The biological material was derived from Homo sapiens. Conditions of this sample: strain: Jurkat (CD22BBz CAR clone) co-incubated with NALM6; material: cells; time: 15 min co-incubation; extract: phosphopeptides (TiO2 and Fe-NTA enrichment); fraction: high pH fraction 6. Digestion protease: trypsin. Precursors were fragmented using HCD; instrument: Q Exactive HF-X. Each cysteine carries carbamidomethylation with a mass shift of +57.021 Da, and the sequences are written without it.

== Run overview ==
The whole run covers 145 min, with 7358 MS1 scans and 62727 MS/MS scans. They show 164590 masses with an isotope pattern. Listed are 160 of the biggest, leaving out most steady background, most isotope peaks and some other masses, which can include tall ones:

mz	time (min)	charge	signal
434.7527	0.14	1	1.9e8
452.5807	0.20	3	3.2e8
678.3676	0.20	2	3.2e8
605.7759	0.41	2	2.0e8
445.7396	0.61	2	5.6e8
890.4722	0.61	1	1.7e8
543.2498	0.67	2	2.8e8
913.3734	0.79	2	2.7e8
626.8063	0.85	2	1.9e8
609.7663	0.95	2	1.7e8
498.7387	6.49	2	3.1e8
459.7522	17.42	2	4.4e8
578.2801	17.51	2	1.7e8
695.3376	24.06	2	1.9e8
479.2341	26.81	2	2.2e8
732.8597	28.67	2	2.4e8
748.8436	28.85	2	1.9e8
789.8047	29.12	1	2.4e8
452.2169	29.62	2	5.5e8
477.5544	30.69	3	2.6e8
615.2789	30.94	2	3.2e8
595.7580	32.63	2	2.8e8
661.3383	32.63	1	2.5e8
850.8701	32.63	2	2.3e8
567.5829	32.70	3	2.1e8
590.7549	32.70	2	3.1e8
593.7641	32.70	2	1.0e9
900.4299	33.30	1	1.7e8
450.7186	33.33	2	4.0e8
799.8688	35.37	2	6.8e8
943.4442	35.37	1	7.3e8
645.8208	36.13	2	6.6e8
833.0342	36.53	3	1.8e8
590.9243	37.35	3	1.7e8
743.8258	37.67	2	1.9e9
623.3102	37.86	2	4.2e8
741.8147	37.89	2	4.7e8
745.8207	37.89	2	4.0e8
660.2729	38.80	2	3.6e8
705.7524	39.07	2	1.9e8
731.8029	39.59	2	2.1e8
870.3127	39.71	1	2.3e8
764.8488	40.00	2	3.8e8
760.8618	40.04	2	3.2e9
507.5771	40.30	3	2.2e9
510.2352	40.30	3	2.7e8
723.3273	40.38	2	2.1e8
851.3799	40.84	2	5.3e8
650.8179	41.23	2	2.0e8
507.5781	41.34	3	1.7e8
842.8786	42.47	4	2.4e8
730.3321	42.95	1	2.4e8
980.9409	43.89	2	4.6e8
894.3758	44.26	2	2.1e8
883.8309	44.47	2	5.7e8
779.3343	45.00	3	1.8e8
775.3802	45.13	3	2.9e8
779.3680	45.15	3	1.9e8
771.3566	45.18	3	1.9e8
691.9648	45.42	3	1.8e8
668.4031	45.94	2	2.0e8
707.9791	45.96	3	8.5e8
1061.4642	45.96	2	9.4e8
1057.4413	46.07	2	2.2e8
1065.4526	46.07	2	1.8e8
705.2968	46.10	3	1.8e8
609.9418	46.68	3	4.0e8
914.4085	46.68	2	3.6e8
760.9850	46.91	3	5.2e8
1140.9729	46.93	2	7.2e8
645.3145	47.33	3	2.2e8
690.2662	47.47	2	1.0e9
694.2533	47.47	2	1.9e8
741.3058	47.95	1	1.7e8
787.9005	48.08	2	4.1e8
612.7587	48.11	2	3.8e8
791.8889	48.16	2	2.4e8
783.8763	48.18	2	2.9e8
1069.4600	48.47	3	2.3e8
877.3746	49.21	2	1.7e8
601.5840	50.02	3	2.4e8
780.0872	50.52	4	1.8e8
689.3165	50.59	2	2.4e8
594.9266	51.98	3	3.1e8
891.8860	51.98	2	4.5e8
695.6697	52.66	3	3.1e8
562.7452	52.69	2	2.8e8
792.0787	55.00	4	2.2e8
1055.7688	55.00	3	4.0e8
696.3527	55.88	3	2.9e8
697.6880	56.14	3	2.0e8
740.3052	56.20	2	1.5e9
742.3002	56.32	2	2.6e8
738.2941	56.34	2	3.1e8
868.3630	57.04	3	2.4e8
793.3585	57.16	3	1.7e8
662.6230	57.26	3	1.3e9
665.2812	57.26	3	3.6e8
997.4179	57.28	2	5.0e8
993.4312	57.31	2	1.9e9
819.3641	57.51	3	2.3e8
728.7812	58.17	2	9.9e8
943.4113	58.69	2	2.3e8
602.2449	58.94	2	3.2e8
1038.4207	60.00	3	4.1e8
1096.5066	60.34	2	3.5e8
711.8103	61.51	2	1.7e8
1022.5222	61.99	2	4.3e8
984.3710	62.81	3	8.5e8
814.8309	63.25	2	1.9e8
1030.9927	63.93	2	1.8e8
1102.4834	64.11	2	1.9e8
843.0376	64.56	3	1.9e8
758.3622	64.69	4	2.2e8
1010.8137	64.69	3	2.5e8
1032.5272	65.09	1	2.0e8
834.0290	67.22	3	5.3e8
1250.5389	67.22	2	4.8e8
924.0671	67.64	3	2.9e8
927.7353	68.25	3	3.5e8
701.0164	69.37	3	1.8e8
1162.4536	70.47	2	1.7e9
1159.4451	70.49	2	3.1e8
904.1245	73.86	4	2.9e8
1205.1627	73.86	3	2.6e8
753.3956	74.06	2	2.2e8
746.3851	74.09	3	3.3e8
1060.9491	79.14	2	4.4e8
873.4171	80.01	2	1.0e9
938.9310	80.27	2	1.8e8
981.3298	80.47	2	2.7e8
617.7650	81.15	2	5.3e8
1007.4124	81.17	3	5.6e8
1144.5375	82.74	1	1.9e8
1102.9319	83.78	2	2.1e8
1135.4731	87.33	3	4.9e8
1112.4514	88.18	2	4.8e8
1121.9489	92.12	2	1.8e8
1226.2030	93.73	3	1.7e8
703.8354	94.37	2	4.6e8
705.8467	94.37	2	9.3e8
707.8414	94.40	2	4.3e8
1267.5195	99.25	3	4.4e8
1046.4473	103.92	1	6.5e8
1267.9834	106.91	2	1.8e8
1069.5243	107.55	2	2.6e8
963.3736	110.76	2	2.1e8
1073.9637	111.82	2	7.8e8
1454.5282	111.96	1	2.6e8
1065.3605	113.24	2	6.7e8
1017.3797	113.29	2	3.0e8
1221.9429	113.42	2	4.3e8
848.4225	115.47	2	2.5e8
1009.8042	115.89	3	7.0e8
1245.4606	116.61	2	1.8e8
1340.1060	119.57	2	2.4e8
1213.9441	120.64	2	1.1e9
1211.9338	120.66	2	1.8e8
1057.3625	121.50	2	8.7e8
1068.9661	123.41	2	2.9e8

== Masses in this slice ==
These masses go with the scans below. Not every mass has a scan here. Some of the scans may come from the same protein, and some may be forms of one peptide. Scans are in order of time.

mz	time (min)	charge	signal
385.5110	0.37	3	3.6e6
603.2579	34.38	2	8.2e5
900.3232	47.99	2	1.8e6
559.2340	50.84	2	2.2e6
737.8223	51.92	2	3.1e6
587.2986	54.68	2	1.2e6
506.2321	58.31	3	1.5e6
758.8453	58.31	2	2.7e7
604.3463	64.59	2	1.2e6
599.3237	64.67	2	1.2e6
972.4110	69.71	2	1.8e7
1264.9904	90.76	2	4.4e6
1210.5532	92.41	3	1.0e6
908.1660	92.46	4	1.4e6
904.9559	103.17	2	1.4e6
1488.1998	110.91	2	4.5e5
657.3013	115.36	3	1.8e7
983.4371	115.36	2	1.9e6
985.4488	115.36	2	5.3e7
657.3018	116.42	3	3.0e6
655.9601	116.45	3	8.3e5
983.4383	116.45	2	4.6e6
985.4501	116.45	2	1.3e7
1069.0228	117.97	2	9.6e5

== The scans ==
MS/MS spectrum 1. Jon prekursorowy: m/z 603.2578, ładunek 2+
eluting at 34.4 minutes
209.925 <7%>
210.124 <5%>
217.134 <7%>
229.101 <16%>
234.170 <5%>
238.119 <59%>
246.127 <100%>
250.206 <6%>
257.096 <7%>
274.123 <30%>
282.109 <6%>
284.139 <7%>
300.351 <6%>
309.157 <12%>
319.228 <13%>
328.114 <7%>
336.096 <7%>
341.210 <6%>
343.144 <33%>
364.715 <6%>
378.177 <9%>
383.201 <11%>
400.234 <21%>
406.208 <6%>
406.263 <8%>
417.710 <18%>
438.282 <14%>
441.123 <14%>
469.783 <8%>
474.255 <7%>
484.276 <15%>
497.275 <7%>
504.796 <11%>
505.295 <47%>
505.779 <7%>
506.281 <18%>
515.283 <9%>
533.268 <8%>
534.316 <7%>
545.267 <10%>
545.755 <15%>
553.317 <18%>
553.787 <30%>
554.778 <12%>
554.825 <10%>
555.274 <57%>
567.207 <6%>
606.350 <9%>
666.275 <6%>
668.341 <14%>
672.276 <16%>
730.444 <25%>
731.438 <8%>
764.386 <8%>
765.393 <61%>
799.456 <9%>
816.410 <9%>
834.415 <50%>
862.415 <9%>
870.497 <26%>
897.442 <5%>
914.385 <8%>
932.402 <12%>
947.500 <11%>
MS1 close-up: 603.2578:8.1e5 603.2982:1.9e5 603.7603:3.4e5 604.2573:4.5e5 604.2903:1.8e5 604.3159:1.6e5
Proposed sequence: CLS[+79.9663]PDDSTVK[+4.0251], probability 99%
Explained peaks:
- 250.21: y2 +VK[+4.0251]
- 438.28: y4 +ST
- 553.32: y5 +D
- 668.34: y6 +D
- 765.39: y7 +P
- 383.20: y7²⁺
- 932.40: y8 +S[+79.9663]
- 274.12: b2 +CL
- 441.12: b3 +S[+79.9663]
- 834.42: y8-H3PO4
- 914.39: y8-H2O
- 417.71: y8-H3PO4²⁺
- 947.50: y9-H3PO4
- 474.26: y9-H3PO4²⁺
- 343.14: b3-H3PO4
- 246.13: a2
- 328.11: int(PDD)

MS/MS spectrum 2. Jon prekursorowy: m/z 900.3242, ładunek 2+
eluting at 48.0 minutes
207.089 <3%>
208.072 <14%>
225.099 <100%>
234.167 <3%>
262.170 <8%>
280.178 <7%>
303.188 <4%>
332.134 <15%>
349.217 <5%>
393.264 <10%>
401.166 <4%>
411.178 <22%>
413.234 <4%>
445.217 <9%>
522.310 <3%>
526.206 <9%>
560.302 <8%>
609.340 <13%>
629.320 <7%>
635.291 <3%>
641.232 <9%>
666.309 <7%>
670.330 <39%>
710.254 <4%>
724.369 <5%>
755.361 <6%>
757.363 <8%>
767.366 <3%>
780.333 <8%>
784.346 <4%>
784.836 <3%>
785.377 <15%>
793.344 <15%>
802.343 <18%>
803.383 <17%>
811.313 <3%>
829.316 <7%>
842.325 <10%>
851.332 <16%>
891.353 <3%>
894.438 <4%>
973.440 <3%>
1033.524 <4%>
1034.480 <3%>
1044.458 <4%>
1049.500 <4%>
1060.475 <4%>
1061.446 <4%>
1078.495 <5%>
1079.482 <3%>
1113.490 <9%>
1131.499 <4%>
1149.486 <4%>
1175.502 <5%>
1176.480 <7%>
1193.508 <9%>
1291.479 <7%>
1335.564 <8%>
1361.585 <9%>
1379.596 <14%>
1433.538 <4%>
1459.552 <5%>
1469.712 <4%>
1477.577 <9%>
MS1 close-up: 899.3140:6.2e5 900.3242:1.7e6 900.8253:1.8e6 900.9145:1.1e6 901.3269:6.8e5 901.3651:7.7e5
Proposed sequence: SHWDDS[+79.9663]TS[+79.9663]DSELEK[+4.0251], probability 90%; SHWDDS[+79.9663]T[+79.9663]SDSELEK[+4.0251], probability 10%
Explained peaks (top candidate):
- 280.18: y2 +EK[+4.0251]
- 393.26: y3 +L
- 522.31: y4 +E
- 609.34: y5 +S
- 724.37: y6 +D
- 225.10: b2 +SH
- 411.18: b3 +W
- 526.21: b4 +D
- 641.23: b5 +D
- 262.17: y2-H2O
- 894.44: y8-H3PO4
- 1061.45: y9-H3PO4
- 1291.48: y11-H3PO4
- 1477.58: y12-H3PO4
- 207.09: b2-H2O
- 710.25: b6-H3PO4
- 851.33: precursor-H3PO4²⁺

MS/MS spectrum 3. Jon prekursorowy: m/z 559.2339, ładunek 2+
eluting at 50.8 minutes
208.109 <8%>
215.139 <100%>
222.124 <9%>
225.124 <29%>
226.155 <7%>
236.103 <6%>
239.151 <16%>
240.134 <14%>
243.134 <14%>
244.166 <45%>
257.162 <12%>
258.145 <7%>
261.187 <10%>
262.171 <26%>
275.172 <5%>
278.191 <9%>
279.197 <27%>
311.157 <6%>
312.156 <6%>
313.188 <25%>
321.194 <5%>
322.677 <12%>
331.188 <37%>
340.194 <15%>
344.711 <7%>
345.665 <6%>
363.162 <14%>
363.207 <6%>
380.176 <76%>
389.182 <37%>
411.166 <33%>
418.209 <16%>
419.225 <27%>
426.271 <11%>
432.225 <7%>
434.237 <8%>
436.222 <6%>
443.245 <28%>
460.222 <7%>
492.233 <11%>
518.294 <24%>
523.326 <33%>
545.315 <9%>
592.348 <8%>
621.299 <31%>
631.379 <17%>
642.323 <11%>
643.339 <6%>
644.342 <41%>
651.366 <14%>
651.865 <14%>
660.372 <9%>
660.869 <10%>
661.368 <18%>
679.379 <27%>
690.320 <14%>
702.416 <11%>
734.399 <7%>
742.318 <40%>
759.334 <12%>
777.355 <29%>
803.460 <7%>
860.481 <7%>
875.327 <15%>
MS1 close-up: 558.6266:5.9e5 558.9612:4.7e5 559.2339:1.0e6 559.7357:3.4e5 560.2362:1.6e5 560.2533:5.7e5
Proposed sequence: ELSS[+79.9663]PIS[+79.9663]PK, probability 98%
Explained peaks:
- 244.17: y2 +PK
- 411.17: y3 +S[+79.9663]
- 621.30: y5 +PI
- 311.16: y5²⁺
- 875.33: y7 +SS[+79.9663]
- 243.13: b2 +EL
- 226.16: y2-H2O
- 313.19: y3-H3PO4
- 426.27: y4-H3PO4
- 523.33: y5-H3PO4
- 262.17: y5-H3PO4²⁺
- 690.32: y6-H3PO4
- 345.67: y6-H3PO4²⁺
- 777.36: y7-H3PO4
- 389.18: y7-H3PO4²⁺
- 225.12: b2-H2O
- 312.16: b3-H2O
- 215.14: a2

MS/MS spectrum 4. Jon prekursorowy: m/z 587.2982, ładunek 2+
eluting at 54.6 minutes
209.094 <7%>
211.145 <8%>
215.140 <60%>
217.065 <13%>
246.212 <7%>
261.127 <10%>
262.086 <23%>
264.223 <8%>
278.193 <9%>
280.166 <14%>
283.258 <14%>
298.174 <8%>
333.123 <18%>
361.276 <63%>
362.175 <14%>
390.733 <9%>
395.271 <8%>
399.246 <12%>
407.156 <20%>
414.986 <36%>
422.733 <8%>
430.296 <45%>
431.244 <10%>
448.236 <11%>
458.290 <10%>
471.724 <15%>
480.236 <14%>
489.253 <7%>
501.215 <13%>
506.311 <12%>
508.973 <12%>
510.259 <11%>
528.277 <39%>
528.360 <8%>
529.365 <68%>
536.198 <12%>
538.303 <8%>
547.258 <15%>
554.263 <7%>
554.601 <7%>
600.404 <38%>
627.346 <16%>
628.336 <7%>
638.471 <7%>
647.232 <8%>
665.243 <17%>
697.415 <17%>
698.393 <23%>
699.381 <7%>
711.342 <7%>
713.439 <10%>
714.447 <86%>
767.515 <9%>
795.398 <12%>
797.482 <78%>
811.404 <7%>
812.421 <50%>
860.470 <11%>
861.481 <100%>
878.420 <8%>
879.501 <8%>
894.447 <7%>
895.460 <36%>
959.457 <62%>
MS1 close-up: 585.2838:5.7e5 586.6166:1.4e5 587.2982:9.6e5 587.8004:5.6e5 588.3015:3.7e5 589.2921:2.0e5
Proposed sequence: TLM[+15.9949]NAVS[+79.9663]PLK[+4.0251], probability 99%
Explained peaks:
- 264.22: y2 +LK[+4.0251]
- 361.28: y3 +P
- 528.28: y4 +S[+79.9663]
- 627.35: y5 +V
- 812.42: y7 +NA
- 959.46: y8 +M[+15.9949]
- 480.24: y8²⁺
- 215.14: b2 +TL
- 362.18: b3 +M[+15.9949]
- 547.26: b5 +NA
- 246.21: y2-H2O
- 430.30: y4-H3PO4
- 510.26: y4-H2O
- 529.37: y5-H3PO4
- 600.40: y6-H3PO4
- 714.45: y7-H3PO4
- 795.40: y7-NH3
- 861.48: y8-H3PO4
- 895.46: y8-CH4SO
- 431.24: y8-H3PO4²⁺
- 448.24: y8-CH4SO²⁺
- 471.72: y8-NH3²⁺
- 538.30: precursor-H3PO4²⁺
- 211.15: int(PL)
- 261.13: int(LM[+15.9949])
- 262.09: int(M[+15.9949]N)
- 333.12: int(M[+15.9949]NA)

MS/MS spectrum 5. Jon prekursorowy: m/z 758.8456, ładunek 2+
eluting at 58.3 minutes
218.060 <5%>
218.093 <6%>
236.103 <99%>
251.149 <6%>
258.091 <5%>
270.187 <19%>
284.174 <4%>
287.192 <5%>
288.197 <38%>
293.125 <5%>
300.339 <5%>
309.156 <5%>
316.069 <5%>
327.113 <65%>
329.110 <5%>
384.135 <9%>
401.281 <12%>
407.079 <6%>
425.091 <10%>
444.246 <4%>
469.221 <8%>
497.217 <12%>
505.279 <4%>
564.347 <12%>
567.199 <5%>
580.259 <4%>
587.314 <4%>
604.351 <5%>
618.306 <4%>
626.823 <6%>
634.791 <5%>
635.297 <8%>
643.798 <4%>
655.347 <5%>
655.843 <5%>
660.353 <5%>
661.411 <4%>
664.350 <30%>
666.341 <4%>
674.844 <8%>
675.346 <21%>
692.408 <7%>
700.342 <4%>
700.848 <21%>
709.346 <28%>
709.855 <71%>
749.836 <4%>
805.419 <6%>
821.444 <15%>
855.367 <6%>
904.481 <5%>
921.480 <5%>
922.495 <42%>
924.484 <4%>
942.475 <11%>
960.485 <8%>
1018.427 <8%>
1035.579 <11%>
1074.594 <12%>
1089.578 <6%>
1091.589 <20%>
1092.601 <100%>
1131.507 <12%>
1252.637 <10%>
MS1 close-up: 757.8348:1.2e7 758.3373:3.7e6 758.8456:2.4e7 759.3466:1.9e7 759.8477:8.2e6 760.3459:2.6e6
Proposed sequence: S[+79.9663]PCGLTEQYLHK[+4.0251], probability 99%
Explained peaks:
- 288.20: y2 +HK[+4.0251]
- 401.28: y3 +L
- 564.35: y4 +Y
- 692.41: y5 +Q
- 821.44: y6 +E
- 922.50: y7 +T
- 1035.58: y8 +L
- 1092.60: y9 +G
- 1252.64: y10 +C
- 626.82: y10²⁺
- 675.35: y11²⁺ +P
- 425.09: b3 +S[+79.9663]PC
- 270.19: y2-H2O
- 904.48: y7-H2O
- 1074.59: y9-H2O
- 618.31: y10-NH3²⁺
- 666.34: y11-H2O²⁺
- 327.11: b3-H3PO4
- 407.08: b3-H2O
- 384.14: b4-H3PO4
- 497.22: b5-H3PO4
- 855.37: b8-H3PO4
- 1018.43: b9-H3PO4
- 1131.51: b10-H3PO4
- 634.79: b11-H3PO4²⁺
- 709.86: precursor-H3PO4²⁺
- 749.84: precursor-H2O²⁺
- 218.06: int(CG)
- 251.15: int(LH)
- 258.09: int(PC)
- 635.30: b11-H3PO4²⁺ M+1

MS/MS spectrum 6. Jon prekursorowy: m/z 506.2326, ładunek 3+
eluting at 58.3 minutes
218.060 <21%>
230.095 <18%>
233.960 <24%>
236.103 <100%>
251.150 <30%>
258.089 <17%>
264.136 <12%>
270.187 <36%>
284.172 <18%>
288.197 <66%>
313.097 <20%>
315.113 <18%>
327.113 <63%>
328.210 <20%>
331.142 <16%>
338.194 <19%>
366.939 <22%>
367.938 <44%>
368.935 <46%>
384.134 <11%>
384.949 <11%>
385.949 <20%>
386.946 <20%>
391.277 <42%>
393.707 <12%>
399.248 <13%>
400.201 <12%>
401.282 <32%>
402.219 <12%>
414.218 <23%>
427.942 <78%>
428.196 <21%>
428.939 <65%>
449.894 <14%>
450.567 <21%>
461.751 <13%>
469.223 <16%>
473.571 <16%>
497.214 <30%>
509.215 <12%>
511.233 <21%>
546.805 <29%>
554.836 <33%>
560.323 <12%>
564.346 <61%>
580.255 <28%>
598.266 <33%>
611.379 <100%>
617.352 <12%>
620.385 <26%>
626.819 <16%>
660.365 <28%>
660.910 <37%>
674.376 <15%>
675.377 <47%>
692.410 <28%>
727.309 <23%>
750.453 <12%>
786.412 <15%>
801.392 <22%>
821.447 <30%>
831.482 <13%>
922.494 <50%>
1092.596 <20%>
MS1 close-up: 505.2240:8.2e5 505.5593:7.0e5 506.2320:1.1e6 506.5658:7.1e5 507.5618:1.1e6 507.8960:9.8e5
Same neutral mass as scan 5, at another charge and at about the same time. Recurring here: scan 5's y2, y3, y4, y5, y6, y7, y9 and y10²⁺.
Proposed sequence: S[+79.9663]PCGLTEQYLHK[+4.0251], probability 99%
Explained peaks:
- 288.20: y2 +HK[+4.0251]
- 401.28: y3 +L
- 564.35: y4 +Y
- 692.41: y5 +Q
- 821.45: y6 +E
- 922.49: y7 +T
- 461.75: y7²⁺
- 1092.60: y9 +GL
- 546.81: y9²⁺
- 626.82: y10²⁺ +C
- 450.57: y11³⁺ +P
- 270.19: y2-H2O
- 675.38: y5-NH3
- 338.19: y5-NH3²⁺
- 402.22: y6-H2O²⁺
- 327.11: b3-H3PO4
- 384.13: b4-H3PO4
- 497.21: b5-H3PO4
- 598.27: b6-H3PO4
- 727.31: b7-H3PO4
- 473.57: precursor-H3PO4³⁺
- 315.11: int(PCG)
- 331.14: int(CGL)
- 428.20: int(PCGL)

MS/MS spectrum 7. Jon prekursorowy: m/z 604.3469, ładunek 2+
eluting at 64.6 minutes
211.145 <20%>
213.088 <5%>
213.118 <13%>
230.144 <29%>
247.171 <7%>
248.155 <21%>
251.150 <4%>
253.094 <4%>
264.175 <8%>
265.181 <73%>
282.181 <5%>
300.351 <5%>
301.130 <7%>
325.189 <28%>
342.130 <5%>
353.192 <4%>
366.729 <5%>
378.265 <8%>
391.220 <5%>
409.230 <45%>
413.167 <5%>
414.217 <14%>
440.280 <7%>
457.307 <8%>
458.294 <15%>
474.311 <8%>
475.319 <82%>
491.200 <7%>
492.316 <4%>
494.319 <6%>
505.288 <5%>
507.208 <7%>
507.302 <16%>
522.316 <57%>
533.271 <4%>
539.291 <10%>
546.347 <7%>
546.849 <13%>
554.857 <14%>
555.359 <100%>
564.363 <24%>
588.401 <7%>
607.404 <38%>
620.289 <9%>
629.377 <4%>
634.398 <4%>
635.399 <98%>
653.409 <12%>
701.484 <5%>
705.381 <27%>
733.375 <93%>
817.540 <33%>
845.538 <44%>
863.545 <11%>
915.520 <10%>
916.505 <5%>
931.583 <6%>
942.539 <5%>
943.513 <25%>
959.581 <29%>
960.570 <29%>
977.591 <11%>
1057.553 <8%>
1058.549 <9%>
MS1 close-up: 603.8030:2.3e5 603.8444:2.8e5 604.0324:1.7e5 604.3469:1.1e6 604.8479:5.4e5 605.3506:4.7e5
Proposed sequence: R[+6.0201]YT[+79.9663]IIPLNK[+4.0251], probability 99%
Explained peaks:
- 265.18: y2 +NK[+4.0251]
- 378.27: y3 +L
- 475.32: y4 +P
- 588.40: y5 +I
- 701.48: y6 +I
- 507.21: b3 +R[+6.0201]YT[+79.9663]
- 620.29: b4 +I
- 733.38: b5 +I
- 943.51: b7 +PL
- 1057.55: b8 +N
- 247.17: y2-H2O
- 248.16: y2-NH3
- 457.31: y4-H2O
- 458.29: y4-NH3
- 409.23: b3-H3PO4
- 522.32: b4-H3PO4
- 635.40: b5-H3PO4
- 366.73: b6-H3PO4²⁺
- 845.54: b7-H3PO4
- 959.58: b8-H3PO4
- 705.38: a5
- 915.52: a7
- 555.36: precursor-H3PO4²⁺
- 211.15: int(IP)
- 325.19: int(PLN)
- 1058.55: b8 M+1

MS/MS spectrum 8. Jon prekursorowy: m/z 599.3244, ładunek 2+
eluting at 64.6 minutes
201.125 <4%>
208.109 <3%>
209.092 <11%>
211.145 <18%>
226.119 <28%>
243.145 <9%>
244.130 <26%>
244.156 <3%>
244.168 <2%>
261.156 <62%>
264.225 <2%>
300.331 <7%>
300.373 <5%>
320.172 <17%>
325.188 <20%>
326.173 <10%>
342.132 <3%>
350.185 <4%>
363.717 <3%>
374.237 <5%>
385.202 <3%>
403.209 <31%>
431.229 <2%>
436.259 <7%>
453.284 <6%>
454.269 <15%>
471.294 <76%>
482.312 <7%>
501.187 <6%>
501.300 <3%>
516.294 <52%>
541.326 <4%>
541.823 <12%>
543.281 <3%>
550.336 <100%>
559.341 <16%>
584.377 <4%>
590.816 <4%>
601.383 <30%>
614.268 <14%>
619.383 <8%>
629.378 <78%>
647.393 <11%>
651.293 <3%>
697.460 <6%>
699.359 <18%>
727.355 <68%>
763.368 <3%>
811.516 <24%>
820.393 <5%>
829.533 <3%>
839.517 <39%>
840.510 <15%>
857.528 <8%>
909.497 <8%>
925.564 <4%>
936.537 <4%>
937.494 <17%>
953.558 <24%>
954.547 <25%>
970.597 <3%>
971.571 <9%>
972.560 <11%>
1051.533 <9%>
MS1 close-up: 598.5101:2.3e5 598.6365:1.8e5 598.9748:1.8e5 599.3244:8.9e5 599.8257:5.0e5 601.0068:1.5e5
Proposed sequence: RYT[+79.9663]IIPLNK, probability 99%
Explained peaks:
- 261.16: y2 +NK
- 374.24: y3 +L
- 471.29: y4 +P
- 584.38: y5 +I
- 697.46: y6 +I
- 320.17: b2 +RY
- 501.19: b3 +T[+79.9663]
- 614.27: b4 +I
- 727.36: b5 +I
- 937.49: b7 +PL
- 1051.53: b8 +N
- 243.15: y2-H2O
- 244.13: y2-NH3
- 453.28: y4-H2O
- 454.27: y4-NH3
- 431.23: y7-NH3²⁺
- 403.21: b3-H3PO4
- 516.29: b4-H3PO4
- 629.38: b5-H3PO4
- 363.72: b6-H3PO4²⁺
- 839.52: b7-H3PO4
- 953.56: b8-H3PO4
- 699.36: a5
- 909.50: a7
- 550.34: precursor-H3PO4²⁺
- 590.82: precursor-NH3²⁺
- 211.15: int(IP)
- 325.19: int(PLN)

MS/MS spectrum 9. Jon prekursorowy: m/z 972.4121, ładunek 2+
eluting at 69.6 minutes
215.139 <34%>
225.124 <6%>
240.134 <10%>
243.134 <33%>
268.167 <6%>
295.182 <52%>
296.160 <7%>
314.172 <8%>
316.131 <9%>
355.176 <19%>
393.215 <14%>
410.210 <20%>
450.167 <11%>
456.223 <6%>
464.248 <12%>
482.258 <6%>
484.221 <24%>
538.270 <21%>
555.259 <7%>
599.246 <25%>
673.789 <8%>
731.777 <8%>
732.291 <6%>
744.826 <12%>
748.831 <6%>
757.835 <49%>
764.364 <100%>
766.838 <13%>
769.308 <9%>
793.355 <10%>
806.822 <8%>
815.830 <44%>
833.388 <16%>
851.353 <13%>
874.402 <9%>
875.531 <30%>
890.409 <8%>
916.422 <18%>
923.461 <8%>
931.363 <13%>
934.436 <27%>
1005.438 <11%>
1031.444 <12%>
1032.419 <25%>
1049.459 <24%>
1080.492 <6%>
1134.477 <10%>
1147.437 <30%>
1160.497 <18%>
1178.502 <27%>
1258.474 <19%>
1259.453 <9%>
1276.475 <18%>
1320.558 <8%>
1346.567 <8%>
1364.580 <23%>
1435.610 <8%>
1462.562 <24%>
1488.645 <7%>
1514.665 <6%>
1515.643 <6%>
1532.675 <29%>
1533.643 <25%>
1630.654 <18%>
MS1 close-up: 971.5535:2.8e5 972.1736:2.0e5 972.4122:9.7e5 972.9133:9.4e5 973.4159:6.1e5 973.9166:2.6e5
Proposed sequence: ELAPAWEDTS[+79.9663]PEQDNR[+6.0201], probability 99%
Explained peaks:
- 295.18: y2 +NR[+6.0201]
- 410.21: y3 +D
- 538.27: y4 +Q
- 764.36: y6 +PE
- 931.36: y7 +S[+79.9663]
- 1032.42: y8 +T
- 1147.44: y9 +D
- 1276.48: y10 +E
- 1462.56: y11 +W
- 731.78: y11²⁺
- 1630.65: y13 +PA
- 815.83: y13²⁺
- 851.35: y14²⁺ +A
- 243.13: b2 +EL
- 314.17: b3 +A
- 482.26: b5 +PA
- 833.39: y7-H3PO4
- 934.44: y8-H3PO4
- 1049.46: y9-H3PO4
- 1178.50: y10-H3PO4
- 1258.47: y10-H2O
- 1259.45: y10-NH3
- 1364.58: y11-H3PO4
- 1435.61: y12-H3PO4
- 1532.68: y13-H3PO4
- 766.84: y13-H3PO4²⁺
- 806.82: y13-H2O²⁺
- 225.12: b2-H2O
- 296.16: b3-H2O
- 393.22: b4-H2O
- 464.25: b5-H2O
- 215.14: a2
- 240.13: int(APA)
- 316.13: int(WE)
- 355.18: int(PAW)
- 484.22: int(PAWE)
- 599.25: int(PAWED)

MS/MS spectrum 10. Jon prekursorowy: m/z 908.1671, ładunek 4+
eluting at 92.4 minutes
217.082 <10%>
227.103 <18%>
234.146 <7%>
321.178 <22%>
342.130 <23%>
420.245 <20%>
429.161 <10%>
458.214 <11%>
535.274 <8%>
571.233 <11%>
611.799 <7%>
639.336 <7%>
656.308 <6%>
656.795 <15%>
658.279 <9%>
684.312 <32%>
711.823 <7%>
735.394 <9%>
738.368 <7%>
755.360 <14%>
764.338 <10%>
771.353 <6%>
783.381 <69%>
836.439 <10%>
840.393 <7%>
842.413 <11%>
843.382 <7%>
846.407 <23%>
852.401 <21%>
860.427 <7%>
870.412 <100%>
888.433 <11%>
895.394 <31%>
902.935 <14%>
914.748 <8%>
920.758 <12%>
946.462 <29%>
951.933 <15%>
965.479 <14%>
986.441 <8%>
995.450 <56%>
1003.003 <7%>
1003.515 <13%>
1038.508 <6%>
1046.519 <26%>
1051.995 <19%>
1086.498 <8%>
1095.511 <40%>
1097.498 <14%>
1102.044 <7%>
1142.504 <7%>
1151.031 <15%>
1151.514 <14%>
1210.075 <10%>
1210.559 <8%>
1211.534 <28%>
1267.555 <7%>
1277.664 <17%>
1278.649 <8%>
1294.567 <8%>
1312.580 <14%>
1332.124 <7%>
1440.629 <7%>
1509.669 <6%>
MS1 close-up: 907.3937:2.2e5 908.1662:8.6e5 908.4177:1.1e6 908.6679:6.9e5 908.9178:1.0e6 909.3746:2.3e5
Proposed sequence: DRWPEVSPEDTQSLSLSEES[+79.9663]PSKETSLDVSSK, probability 95%
Explained peaks:
- 234.15: y2 +SK
- 321.18: y3 +S
- 420.25: y4 +V
- 535.27: y5 +D
- 735.39: y7 +SL
- 836.44: y8 +T
- 965.48: y9 +E
- 1277.66: y12 +PSK
- 639.34: y12²⁺
- 895.39: y16²⁺
- 951.93: y17²⁺ +L
- 995.45: y18²⁺ +S
- 1052.00: y19²⁺ +L
- 1095.51: y20²⁺ +S
- 1210.08: y22²⁺ +TQ
- 920.76: y25³⁺ +PED
- 458.21: b3 +DRW
- 684.31: b5 +PE
- 783.38: b6 +V
- 870.41: b7 +S
- 1211.53: b10 +PED
- 1312.58: b11 +T
- 656.80: b11²⁺
- 1440.63: b12 +Q
- 764.34: b13²⁺ +S
- 738.37: y14-H3PO4²⁺
- 846.41: y16-H3PO4²⁺
- 946.46: y18-H3PO4²⁺
- 986.44: y18-H2O²⁺
- 1003.00: y19-H3PO4²⁺
- 1046.52: y20-H3PO4²⁺
- 1086.50: y20-H2O²⁺
- 1151.03: y21-NH3²⁺
- 852.40: b7-H2O
- 1294.57: b11-H2O
- 711.82: b12-H2O²⁺
- 1509.67: b13-H2O
- 842.41: a7
- 1210.56: precursor³⁺
- 217.08: int(DT)
- 227.10: int(PE)
- 342.13: int(PED)
- 429.16: int(SPED)

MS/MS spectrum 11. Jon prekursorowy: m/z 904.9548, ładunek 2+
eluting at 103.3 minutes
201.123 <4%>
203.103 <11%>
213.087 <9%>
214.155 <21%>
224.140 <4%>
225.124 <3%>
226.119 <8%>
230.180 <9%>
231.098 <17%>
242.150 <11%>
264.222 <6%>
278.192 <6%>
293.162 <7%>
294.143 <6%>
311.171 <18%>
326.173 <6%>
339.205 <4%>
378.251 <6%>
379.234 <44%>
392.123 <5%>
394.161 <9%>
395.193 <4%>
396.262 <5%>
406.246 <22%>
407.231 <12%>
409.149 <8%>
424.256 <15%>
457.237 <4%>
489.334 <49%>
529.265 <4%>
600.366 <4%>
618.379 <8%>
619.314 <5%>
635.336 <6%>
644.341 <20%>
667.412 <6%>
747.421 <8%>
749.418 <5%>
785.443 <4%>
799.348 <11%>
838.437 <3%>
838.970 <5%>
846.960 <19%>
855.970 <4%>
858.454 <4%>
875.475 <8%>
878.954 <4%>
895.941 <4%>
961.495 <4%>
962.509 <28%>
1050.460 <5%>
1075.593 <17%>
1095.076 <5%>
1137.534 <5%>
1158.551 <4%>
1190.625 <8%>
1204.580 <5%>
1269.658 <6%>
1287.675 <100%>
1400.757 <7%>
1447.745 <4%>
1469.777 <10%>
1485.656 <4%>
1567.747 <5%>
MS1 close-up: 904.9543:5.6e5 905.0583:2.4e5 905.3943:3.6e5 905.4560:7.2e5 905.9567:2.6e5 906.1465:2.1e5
Proposed sequence: QIS[+79.9663]LPDLSQEEPQLK[+4.0251], probability 99%
Explained peaks:
- 264.22: y2 +LK[+4.0251]
- 489.33: y4 +PQ
- 618.38: y5 +E
- 747.42: y6 +E
- 875.48: y7 +Q
- 962.51: y8 +S
- 1075.59: y9 +L
- 1190.63: y10 +D
- 1287.68: y11 +P
- 644.34: y11²⁺
- 1400.76: y12 +L
- 1567.75: y13 +S[+79.9663]
- 242.15: b2 +QI
- 409.15: b3 +S[+79.9663]
- 600.37: y5-H2O
- 858.45: y7-NH3
- 1269.66: y11-H2O
- 635.34: y11-H2O²⁺
- 1469.78: y13-H3PO4
- 224.14: b2-H2O
- 225.12: b2-NH3
- 311.17: b3-H3PO4
- 392.12: b3-NH3
- 424.26: b4-H3PO4
- 749.42: b7-H3PO4
- 214.16: a2
- 855.97: precursor-H3PO4²⁺
- 895.94: precursor-H2O²⁺
- 201.12: int(LS)
- 213.09: int(PD)
- 226.12: int(PQ)
- 326.17: int(LPD)
- 339.21: int(PQL)

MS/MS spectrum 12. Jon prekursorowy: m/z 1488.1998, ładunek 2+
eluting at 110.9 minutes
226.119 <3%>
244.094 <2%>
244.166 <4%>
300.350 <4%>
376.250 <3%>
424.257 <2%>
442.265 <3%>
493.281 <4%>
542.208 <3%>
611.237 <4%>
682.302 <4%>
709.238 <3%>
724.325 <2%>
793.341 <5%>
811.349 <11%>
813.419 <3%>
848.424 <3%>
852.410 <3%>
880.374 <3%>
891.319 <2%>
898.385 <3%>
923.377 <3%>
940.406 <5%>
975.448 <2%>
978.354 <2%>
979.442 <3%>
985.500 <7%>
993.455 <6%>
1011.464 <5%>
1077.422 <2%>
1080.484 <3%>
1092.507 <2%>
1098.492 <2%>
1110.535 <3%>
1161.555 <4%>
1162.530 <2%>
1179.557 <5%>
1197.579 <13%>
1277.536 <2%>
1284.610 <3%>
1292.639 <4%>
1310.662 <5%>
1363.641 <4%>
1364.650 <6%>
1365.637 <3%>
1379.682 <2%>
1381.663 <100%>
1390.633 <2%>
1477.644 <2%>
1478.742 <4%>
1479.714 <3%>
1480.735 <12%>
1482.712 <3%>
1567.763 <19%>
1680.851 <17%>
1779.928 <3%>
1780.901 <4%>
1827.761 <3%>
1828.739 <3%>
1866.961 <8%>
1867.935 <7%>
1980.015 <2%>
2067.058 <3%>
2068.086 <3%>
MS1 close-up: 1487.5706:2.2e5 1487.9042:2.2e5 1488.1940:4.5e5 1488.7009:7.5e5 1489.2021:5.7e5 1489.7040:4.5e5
Proposed sequence: SLS[+79.9663]PEDAESLSVLSVPSPDTANQEPTPK, probability 80%; S[+79.9663]LSPEDAESLSVLSVPSPDTANQEPTPK, probability 15%
Explained peaks (top candidate):
- 244.17: y2 +PK
- 442.27: y4 +PT
- 813.42: y7 +NQE
- 985.50: y9 +TA
- 1197.58: y11 +PD
- 1284.61: y12 +S
- 1381.66: y13 +P
- 1480.74: y14 +V
- 1567.76: y15 +S
- 1680.85: y16 +L
- 1779.93: y17 +V
- 1866.96: y18 +S
- 1980.02: y19 +L
- 2067.06: y20 +S
- 709.24: b6
- 424.26: y4-H2O
- 1179.56: y11-H2O
- 1363.64: y13-H2O
- 1364.65: y13-NH3
- 682.30: b7-H3PO4
- 811.35: b8-H3PO4
- 891.32: b8-H2O
- 898.39: b9-H3PO4
- 978.35: b9-H2O
- 1011.46: b10-H3PO4
- 1098.49: b11-H3PO4
- 1277.54: b12-H2O
- 1310.66: b13-H3PO4
- 1390.63: b13-H2O
- 1477.64: b14-H2O
- 542.21: int(PEDAE)

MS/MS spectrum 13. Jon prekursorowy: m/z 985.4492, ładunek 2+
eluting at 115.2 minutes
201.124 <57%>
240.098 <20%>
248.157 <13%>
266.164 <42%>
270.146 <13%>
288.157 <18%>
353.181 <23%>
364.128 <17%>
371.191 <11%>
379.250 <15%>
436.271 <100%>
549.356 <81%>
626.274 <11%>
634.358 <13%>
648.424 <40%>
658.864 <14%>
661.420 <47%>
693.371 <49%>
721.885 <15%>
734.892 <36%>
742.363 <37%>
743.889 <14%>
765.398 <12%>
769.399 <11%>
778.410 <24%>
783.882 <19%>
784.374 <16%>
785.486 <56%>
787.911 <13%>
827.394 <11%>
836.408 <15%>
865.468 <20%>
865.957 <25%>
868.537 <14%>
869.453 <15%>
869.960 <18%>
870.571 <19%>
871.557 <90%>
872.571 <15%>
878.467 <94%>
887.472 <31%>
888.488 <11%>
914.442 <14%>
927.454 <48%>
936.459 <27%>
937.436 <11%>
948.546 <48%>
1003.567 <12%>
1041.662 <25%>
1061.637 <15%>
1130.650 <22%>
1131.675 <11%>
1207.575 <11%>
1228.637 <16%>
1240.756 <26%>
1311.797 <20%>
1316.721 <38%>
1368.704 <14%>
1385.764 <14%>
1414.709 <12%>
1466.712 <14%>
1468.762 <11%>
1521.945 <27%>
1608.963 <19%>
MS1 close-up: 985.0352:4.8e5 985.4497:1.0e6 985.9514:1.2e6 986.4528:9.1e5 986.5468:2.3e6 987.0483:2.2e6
Proposed sequence: SLSTS[+79.9663]GES[+79.9663]LYHVLGLDK[+4.0251], probability 95%
Explained peaks:
- 266.16: y2 +DK[+4.0251]
- 379.25: y3 +L
- 436.27: y4 +G
- 549.36: y5 +L
- 648.42: y6 +V
- 785.49: y7 +H
- 948.55: y8 +Y
- 1061.64: y9 +L
- 1228.64: y10 +S[+79.9663]
- 1414.71: y12 +GE
- 201.12: b2 +SL
- 288.16: b3 +S
- 248.16: y2-H2O
- 1130.65: y10-H3PO4
- 1316.72: y12-H3PO4
- 658.86: y12-H3PO4²⁺
- 742.36: y13-H3PO4²⁺
- 836.41: y15-H3PO4²⁺
- 270.15: b3-H2O
- 371.19: b4-H2O
- 936.46: precursor-H3PO4²⁺

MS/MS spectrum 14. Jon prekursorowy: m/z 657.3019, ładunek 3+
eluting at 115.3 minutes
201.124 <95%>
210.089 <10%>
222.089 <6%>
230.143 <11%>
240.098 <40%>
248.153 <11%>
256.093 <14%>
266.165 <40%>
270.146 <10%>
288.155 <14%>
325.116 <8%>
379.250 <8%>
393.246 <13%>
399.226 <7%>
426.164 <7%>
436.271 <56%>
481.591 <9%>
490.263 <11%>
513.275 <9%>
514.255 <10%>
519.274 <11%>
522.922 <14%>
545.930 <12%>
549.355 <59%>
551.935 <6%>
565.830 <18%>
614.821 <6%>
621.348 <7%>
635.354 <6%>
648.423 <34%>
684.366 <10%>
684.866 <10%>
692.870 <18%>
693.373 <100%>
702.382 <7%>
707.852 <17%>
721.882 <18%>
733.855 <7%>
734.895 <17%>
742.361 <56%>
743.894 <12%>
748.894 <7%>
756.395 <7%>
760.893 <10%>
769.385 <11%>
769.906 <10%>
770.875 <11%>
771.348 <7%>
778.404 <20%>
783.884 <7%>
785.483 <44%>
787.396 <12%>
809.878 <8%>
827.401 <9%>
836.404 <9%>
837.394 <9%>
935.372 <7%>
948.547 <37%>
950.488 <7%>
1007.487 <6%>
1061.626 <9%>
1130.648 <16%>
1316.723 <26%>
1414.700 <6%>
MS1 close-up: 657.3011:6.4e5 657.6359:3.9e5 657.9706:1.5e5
The same neutral mass as scan 13, at another charge and at about the same time. Recurring here: that scan's y3, y4, y5, y6, y7, y8, y9 and y12.
Proposed sequence: SLSTS[+79.9663]GES[+79.9663]LYHVLGLDK[+4.0251], probability 75%; SLS[+79.9663]TSGES[+79.9663]LYHVLGLDK[+4.0251], probability 15%; SLST[+79.9663]SGES[+79.9663]LYHVLGLDK[+4.0251], probability 10%
Explained peaks (top candidate):
- 266.17: y2 +DK[+4.0251]
- 379.25: y3 +L
- 436.27: y4 +G
- 549.36: y5 +L
- 648.42: y6 +V
- 785.48: y7 +H
- 393.25: y7²⁺
- 948.55: y8 +Y
- 1061.63: y9 +L
- 614.82: y10²⁺ +S[+79.9663]
- 1414.70: y12 +GE
- 707.85: y12²⁺
- 201.12: b2 +SL
- 288.16: b3 +S
- 248.15: y2-H2O
- 1130.65: y10-H3PO4
- 565.83: y10-H3PO4²⁺
- 1316.72: y12-H3PO4
- 742.36: y13-H3PO4²⁺
- 836.40: y15-H3PO4²⁺
- 270.15: b3-H2O
- 399.23: int(LGLD)

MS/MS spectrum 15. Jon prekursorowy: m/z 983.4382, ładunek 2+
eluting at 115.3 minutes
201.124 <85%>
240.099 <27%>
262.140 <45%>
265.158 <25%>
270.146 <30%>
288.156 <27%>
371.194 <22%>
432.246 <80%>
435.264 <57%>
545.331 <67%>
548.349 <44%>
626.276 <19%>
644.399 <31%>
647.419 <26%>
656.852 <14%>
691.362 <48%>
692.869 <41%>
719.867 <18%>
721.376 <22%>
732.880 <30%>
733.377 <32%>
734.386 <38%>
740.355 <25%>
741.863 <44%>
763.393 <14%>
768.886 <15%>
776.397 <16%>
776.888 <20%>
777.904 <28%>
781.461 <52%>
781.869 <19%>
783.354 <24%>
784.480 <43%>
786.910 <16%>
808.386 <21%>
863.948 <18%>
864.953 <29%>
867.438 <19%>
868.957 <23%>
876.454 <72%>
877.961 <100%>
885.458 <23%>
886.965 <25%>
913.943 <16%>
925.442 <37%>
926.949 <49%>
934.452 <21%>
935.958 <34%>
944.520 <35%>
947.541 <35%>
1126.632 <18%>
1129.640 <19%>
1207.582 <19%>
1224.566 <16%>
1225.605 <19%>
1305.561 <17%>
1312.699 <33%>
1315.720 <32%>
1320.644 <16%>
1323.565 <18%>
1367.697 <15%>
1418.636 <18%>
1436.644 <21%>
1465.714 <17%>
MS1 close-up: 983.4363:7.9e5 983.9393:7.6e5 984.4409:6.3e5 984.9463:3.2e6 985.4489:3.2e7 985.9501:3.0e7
Compared with scan 13, this peptide measures about 4.02 Da lighter. Recurring here: that scan's b2 and b3. Shifted by that mass: that scan's y2 to 262.14, y4 to 432.25, y5 to 545.33, y6 to 644.40, y7 to 781.46.
Proposed sequence: SLSTS[+79.9663]GES[+79.9663]LYHVLGLDK, probability 75%; SLST[+79.9663]SGES[+79.9663]LYHVLGLDK, probability 15%; SLS[+79.9663]TSGES[+79.9663]LYHVLGLDK, probability 5%
Explained peaks (top candidate):
- 262.14: y2 +DK
- 432.25: y4 +GL
- 545.33: y5 +L
- 644.40: y6 +V
- 781.46: y7 +H
- 944.52: y8 +Y
- 201.12: b2 +SL
- 288.16: b3 +S
- 1126.63: y10-H3PO4
- 1207.58: y10-NH3
- 1312.70: y12-H3PO4
- 656.85: y12-H3PO4²⁺
- 740.36: y13-H3PO4²⁺
- 270.15: b3-H2O
- 371.19: b4-H2O
- 1323.57: b12-H3PO4
- 1436.64: b13-H3PO4
- 934.45: precursor-H3PO4²⁺

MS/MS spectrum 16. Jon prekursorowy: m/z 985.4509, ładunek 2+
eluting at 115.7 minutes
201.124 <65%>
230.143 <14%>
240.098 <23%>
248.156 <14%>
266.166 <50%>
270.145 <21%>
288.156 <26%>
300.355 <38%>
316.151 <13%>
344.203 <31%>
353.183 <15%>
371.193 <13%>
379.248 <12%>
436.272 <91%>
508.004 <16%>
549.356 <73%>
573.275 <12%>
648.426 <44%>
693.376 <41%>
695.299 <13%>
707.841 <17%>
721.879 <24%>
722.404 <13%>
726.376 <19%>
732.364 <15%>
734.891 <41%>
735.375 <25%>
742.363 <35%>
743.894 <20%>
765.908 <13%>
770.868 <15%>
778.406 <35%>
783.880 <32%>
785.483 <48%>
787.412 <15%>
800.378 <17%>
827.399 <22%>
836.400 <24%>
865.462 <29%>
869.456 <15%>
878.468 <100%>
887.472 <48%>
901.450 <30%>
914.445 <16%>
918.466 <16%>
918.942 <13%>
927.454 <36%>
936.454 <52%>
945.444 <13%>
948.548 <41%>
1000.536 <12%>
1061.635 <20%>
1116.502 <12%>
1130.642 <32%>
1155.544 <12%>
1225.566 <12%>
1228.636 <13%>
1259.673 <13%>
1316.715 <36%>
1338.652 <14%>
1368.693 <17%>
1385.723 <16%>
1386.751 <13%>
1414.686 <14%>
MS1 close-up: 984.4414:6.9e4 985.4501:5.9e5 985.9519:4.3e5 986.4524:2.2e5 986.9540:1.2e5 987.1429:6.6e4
Same precursor as scan 13 and at about the same time. Recurring here: scan 13's y4, y5, y6, y7, y8, y9, y10 and y12.
Proposed sequence: SLSTS[+79.9663]GES[+79.9663]LYHVLGLDK[+4.0251], probability 95%
Explained peaks:
- 266.17: y2 +DK[+4.0251]
- 379.25: y3 +L
- 436.27: y4 +G
- 549.36: y5 +L
- 648.43: y6 +V
- 785.48: y7 +H
- 948.55: y8 +Y
- 1061.64: y9 +L
- 1228.64: y10 +S[+79.9663]
- 1414.69: y12 +GE
- 201.12: b2 +SL
- 288.16: b3 +S
- 248.16: y2-H2O
- 1130.64: y10-H3PO4
- 1316.72: y12-H3PO4
- 742.36: y13-H3PO4²⁺
- 836.40: y15-H3PO4²⁺
- 270.15: b3-H2O
- 371.19: b4-H2O
- 936.45: precursor-H3PO4²⁺

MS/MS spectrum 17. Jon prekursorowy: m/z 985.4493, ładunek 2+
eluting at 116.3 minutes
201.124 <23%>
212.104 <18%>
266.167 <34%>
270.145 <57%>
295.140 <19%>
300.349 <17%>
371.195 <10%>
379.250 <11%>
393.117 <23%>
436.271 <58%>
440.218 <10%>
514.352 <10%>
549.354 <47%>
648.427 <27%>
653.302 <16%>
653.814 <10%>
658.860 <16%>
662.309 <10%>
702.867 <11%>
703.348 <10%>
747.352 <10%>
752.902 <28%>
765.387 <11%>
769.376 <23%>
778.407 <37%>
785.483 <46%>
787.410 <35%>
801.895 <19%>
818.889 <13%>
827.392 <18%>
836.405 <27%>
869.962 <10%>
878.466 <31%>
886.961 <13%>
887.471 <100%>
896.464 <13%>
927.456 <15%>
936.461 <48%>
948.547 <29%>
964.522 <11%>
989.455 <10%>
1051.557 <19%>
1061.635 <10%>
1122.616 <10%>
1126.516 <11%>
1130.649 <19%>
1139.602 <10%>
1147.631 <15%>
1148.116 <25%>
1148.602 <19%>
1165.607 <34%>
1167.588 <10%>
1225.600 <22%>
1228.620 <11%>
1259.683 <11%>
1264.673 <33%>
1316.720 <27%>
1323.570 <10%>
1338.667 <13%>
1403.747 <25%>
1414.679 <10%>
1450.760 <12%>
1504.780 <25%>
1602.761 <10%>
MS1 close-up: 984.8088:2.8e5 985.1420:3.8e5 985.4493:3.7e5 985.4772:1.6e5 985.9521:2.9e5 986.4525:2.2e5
Same precursor as scan 13. A modification may sit on another residue here, which would move the fragments between the two sites. The peaks in common include scan 13's y4, y5, y6, y7, y8, y9, y10 and y12.
Proposed sequence: SLS[+79.9663]TSGES[+79.9663]LYHVLGLDK[+4.0251], probability 99%
Explained peaks:
- 266.17: y2 +DK[+4.0251]
- 379.25: y3 +L
- 436.27: y4 +G
- 549.35: y5 +L
- 648.43: y6 +V
- 785.48: y7 +H
- 948.55: y8 +Y
- 1061.64: y9 +L
- 1228.62: y10 +S[+79.9663]
- 1414.68: y12 +GE
- 1602.76: y14 +TS
- 801.90: y14²⁺
- 201.12: b2 +SL
- 1130.65: y10-H3PO4
- 1259.68: y11-H3PO4
- 1316.72: y12-H3PO4
- 658.86: y12-H3PO4²⁺
- 1403.75: y13-H3PO4
- 1504.78: y14-H3PO4
- 752.90: y14-H3PO4²⁺
- 836.41: y15-H3PO4²⁺
- 270.15: b3-H3PO4
- 371.20: b4-H3PO4
- 1323.57: b12-H3PO4
- 747.35: b14-H3PO4²⁺
- 936.46: precursor-H3PO4²⁺

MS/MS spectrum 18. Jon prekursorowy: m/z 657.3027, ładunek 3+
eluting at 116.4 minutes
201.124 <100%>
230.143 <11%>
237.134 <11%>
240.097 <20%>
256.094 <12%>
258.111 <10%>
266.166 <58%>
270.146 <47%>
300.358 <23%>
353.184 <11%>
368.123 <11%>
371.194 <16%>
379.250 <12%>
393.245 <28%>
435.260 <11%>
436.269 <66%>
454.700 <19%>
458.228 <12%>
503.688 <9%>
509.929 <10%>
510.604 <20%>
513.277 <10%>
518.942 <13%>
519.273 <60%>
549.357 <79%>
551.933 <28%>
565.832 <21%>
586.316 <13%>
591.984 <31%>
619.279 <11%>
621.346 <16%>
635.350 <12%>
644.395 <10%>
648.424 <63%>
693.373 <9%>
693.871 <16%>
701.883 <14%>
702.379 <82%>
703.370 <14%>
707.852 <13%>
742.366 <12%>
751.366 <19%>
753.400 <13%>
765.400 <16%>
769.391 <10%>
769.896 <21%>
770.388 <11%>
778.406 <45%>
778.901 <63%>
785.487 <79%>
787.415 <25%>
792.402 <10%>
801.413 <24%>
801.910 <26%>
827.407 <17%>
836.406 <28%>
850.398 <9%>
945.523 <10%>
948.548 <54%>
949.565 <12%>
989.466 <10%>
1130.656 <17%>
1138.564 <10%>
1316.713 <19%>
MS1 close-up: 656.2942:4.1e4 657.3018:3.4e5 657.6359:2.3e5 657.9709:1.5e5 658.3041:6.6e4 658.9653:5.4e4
The same neutral mass as scan 16, in a different charge state. A modification may sit on another residue here, which would move the fragments between the two sites. Recurring here: that scan's b2, y2, y3, y4, y5, y6, y7 and y8.
Proposed sequence: SLS[+79.9663]TSGES[+79.9663]LYHVLGLDK[+4.0251], probability 95%
Explained peaks:
- 266.17: y2 +DK[+4.0251]
- 379.25: y3 +L
- 436.27: y4 +G
- 549.36: y5 +L
- 648.42: y6 +V
- 785.49: y7 +H
- 393.25: y7²⁺
- 948.55: y8 +Y
- 707.85: y12²⁺
- 751.37: y13²⁺ +S
- 201.12: b2 +SL
- 368.12: b3 +S[+79.9663]
- 1130.66: y10-H3PO4
- 565.83: y10-H3PO4²⁺
- 1316.71: y12-H3PO4
- 702.38: y13-H3PO4²⁺
- 742.37: y13-H2O²⁺
- 836.41: y15-H3PO4²⁺
- 270.15: b3-H3PO4
- 371.19: b4-H3PO4
- 458.23: b5-H3PO4
- 237.13: int(HV)

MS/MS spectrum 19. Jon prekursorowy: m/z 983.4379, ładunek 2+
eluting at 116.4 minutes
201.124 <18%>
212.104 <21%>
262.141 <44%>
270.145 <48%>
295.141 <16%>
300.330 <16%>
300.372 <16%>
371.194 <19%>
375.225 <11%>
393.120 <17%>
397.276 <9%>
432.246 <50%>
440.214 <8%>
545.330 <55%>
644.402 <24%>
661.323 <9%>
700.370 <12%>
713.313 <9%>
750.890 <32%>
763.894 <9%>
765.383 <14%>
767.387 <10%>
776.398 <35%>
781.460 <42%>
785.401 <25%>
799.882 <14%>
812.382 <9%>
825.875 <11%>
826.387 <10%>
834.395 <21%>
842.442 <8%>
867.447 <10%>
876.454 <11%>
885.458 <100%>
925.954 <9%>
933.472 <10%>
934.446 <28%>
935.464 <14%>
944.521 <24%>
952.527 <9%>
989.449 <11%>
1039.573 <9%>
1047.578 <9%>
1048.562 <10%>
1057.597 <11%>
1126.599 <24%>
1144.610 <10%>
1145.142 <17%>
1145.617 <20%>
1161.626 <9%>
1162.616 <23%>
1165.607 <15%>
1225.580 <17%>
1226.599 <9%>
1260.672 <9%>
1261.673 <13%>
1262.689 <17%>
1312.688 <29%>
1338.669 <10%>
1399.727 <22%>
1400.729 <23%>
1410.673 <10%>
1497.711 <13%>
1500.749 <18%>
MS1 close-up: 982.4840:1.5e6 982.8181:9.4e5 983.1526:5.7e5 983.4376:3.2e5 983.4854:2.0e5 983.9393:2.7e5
Against scan 13, the neutral mass is about 4.02 Da lighter. Recurring here: that scan's b2. Moved by the same mass: scan 13's y2 to 262.14, y3 to 375.23, y4 to 432.25, y5 to 545.33, y6 to 644.40.
Proposed sequence: SLS[+79.9663]TSGES[+79.9663]LYHVLGLDK, probability 98%
Explained peaks:
- 262.14: y2 +DK
- 375.23: y3 +L
- 432.25: y4 +G
- 545.33: y5 +L
- 644.40: y6 +V
- 781.46: y7 +H
- 944.52: y8 +Y
- 1057.60: y9 +L
- 1410.67: y12 +GES[+79.9663]
- 1497.71: y13 +S
- 799.88: y14²⁺ +T
- 201.12: b2 +SL
- 1312.69: y12-H3PO4
- 1399.73: y13-H3PO4
- 700.37: y13-H3PO4²⁺
- 750.89: y14-H3PO4²⁺
- 834.40: y15-H3PO4²⁺
- 270.15: b3-H3PO4
- 371.19: b4-H3PO4
- 934.45: precursor-H3PO4²⁺
- 1400.73: y13-H3PO4 M+1

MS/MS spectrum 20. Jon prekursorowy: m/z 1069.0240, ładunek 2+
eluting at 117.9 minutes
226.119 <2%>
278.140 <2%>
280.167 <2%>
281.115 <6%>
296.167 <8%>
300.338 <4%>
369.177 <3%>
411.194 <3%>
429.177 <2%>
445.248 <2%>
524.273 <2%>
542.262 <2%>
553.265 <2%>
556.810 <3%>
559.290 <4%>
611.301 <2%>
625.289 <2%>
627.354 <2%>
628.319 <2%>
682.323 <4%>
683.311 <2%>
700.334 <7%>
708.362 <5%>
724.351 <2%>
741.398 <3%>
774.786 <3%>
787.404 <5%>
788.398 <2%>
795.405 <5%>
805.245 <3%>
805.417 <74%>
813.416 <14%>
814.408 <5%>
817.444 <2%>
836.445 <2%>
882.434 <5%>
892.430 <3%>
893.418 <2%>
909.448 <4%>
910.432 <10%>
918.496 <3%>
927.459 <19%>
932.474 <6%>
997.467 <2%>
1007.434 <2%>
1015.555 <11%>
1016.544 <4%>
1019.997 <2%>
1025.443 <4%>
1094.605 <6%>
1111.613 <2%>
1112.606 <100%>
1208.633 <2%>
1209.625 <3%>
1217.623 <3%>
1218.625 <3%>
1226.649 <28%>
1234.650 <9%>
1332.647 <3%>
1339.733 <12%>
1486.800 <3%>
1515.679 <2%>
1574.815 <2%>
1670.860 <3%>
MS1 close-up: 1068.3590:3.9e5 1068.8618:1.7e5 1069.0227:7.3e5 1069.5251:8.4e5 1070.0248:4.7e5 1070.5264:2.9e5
Proposed sequence: GELS[+79.9663]PSFLNPPLPPSIDDR[+6.0201], probability 95%
Explained peaks:
- 296.17: y2 +DR[+6.0201]
- 411.19: y3 +D
- 524.27: y4 +I
- 708.36: y6 +PS
- 805.42: y7 +P
- 918.50: y8 +L
- 1015.56: y9 +P
- 1112.61: y10 +P
- 556.81: y10²⁺
- 1226.65: y11 +N
- 1339.73: y12 +L
- 1486.80: y13 +F
- 1025.44: b9
- 788.40: y7-NH3
- 1094.61: y10-H2O
- 1208.63: y11-H2O
- 1209.63: y11-NH3
- 910.43: y16-H2O²⁺
- 369.18: b4-H3PO4
- 553.27: b6-H3PO4
- 700.33: b7-H3PO4
- 813.42: b8-H3PO4
- 927.46: b9-H3PO4
- 1007.43: b9-H2O
- 1234.65: b12-H3PO4
- 445.25: int(PSFL)
- 559.29: int(PSFLN)

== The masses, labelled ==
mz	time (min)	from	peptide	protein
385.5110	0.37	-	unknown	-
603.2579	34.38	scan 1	CLS[+79.9663]PDDSTVK[+4.0251]	MAP1A
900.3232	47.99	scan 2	SHWDDS[+79.9663]TS[+79.9663]DSELEK[+4.0251] (site uncertain)	MAP1A
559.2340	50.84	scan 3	ELSS[+79.9663]PIS[+79.9663]PK	MAP1A
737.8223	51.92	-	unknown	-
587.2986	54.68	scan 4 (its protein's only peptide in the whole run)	TLM[+15.9949]NAVS[+79.9663]PLK[+4.0251]	WASHC5 (rests on one peptide)
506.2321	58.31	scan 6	S[+79.9663]PCGLTEQYLHK[+4.0251]	MAP1A
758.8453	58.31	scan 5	S[+79.9663]PCGLTEQYLHK[+4.0251]	MAP1A
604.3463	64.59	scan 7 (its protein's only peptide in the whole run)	R[+6.0201]YT[+79.9663]IIPLNK[+4.0251]	SMC2 (rests on one peptide)
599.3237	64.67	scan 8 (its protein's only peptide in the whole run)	RYT[+79.9663]IIPLNK	SMC2 (rests on one peptide)
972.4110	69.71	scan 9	ELAPAWEDTS[+79.9663]PEQDNR[+6.0201]	MAP1A
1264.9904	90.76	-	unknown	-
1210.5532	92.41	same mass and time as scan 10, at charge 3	DRWPEVSPEDTQSLSLSEES[+79.9663]PSKETSLDVSSK	MAP1A
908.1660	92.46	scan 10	DRWPEVSPEDTQSLSLSEES[+79.9663]PSKETSLDVSSK	MAP1A
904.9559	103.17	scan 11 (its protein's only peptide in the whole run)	QIS[+79.9663]LPDLSQEEPQLK[+4.0251]	MTFR1 (rests on one peptide)
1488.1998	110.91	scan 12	SLS[+79.9663]PEDAESLSVLSVPSPDTANQEPTPK (site uncertain)	MAP1A
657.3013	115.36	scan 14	SLSTS[+79.9663]GES[+79.9663]LYHVLGLDK[+4.0251] (site uncertain)	DNAJC5
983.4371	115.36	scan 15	SLSTS[+79.9663]GES[+79.9663]LYHVLGLDK (site uncertain)	DNAJC5
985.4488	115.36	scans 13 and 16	SLSTS[+79.9663]GES[+79.9663]LYHVLGLDK[+4.0251]	DNAJC5
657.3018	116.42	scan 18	SLS[+79.9663]TSGES[+79.9663]LYHVLGLDK[+4.0251]	DNAJC5
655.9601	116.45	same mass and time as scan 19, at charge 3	SLS[+79.9663]TSGES[+79.9663]LYHVLGLDK	DNAJC5
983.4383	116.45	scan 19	SLS[+79.9663]TSGES[+79.9663]LYHVLGLDK	DNAJC5
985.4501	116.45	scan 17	SLS[+79.9663]TSGES[+79.9663]LYHVLGLDK[+4.0251]	DNAJC5
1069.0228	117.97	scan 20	GELS[+79.9663]PSFLNPPLPPSIDDR[+6.0201]	MAP1A

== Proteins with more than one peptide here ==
- Scans 1, 2, 3, 5, 6, 9, 10, 12 and 20: 8 peptides of Microtubule-associated protein 1A (MAP1A, P78559). These scans cover residues 984-993, 1144-1215, 1666-1681, 2016-2024, 2099-2112 and 2446-2464 of its 2803 residues.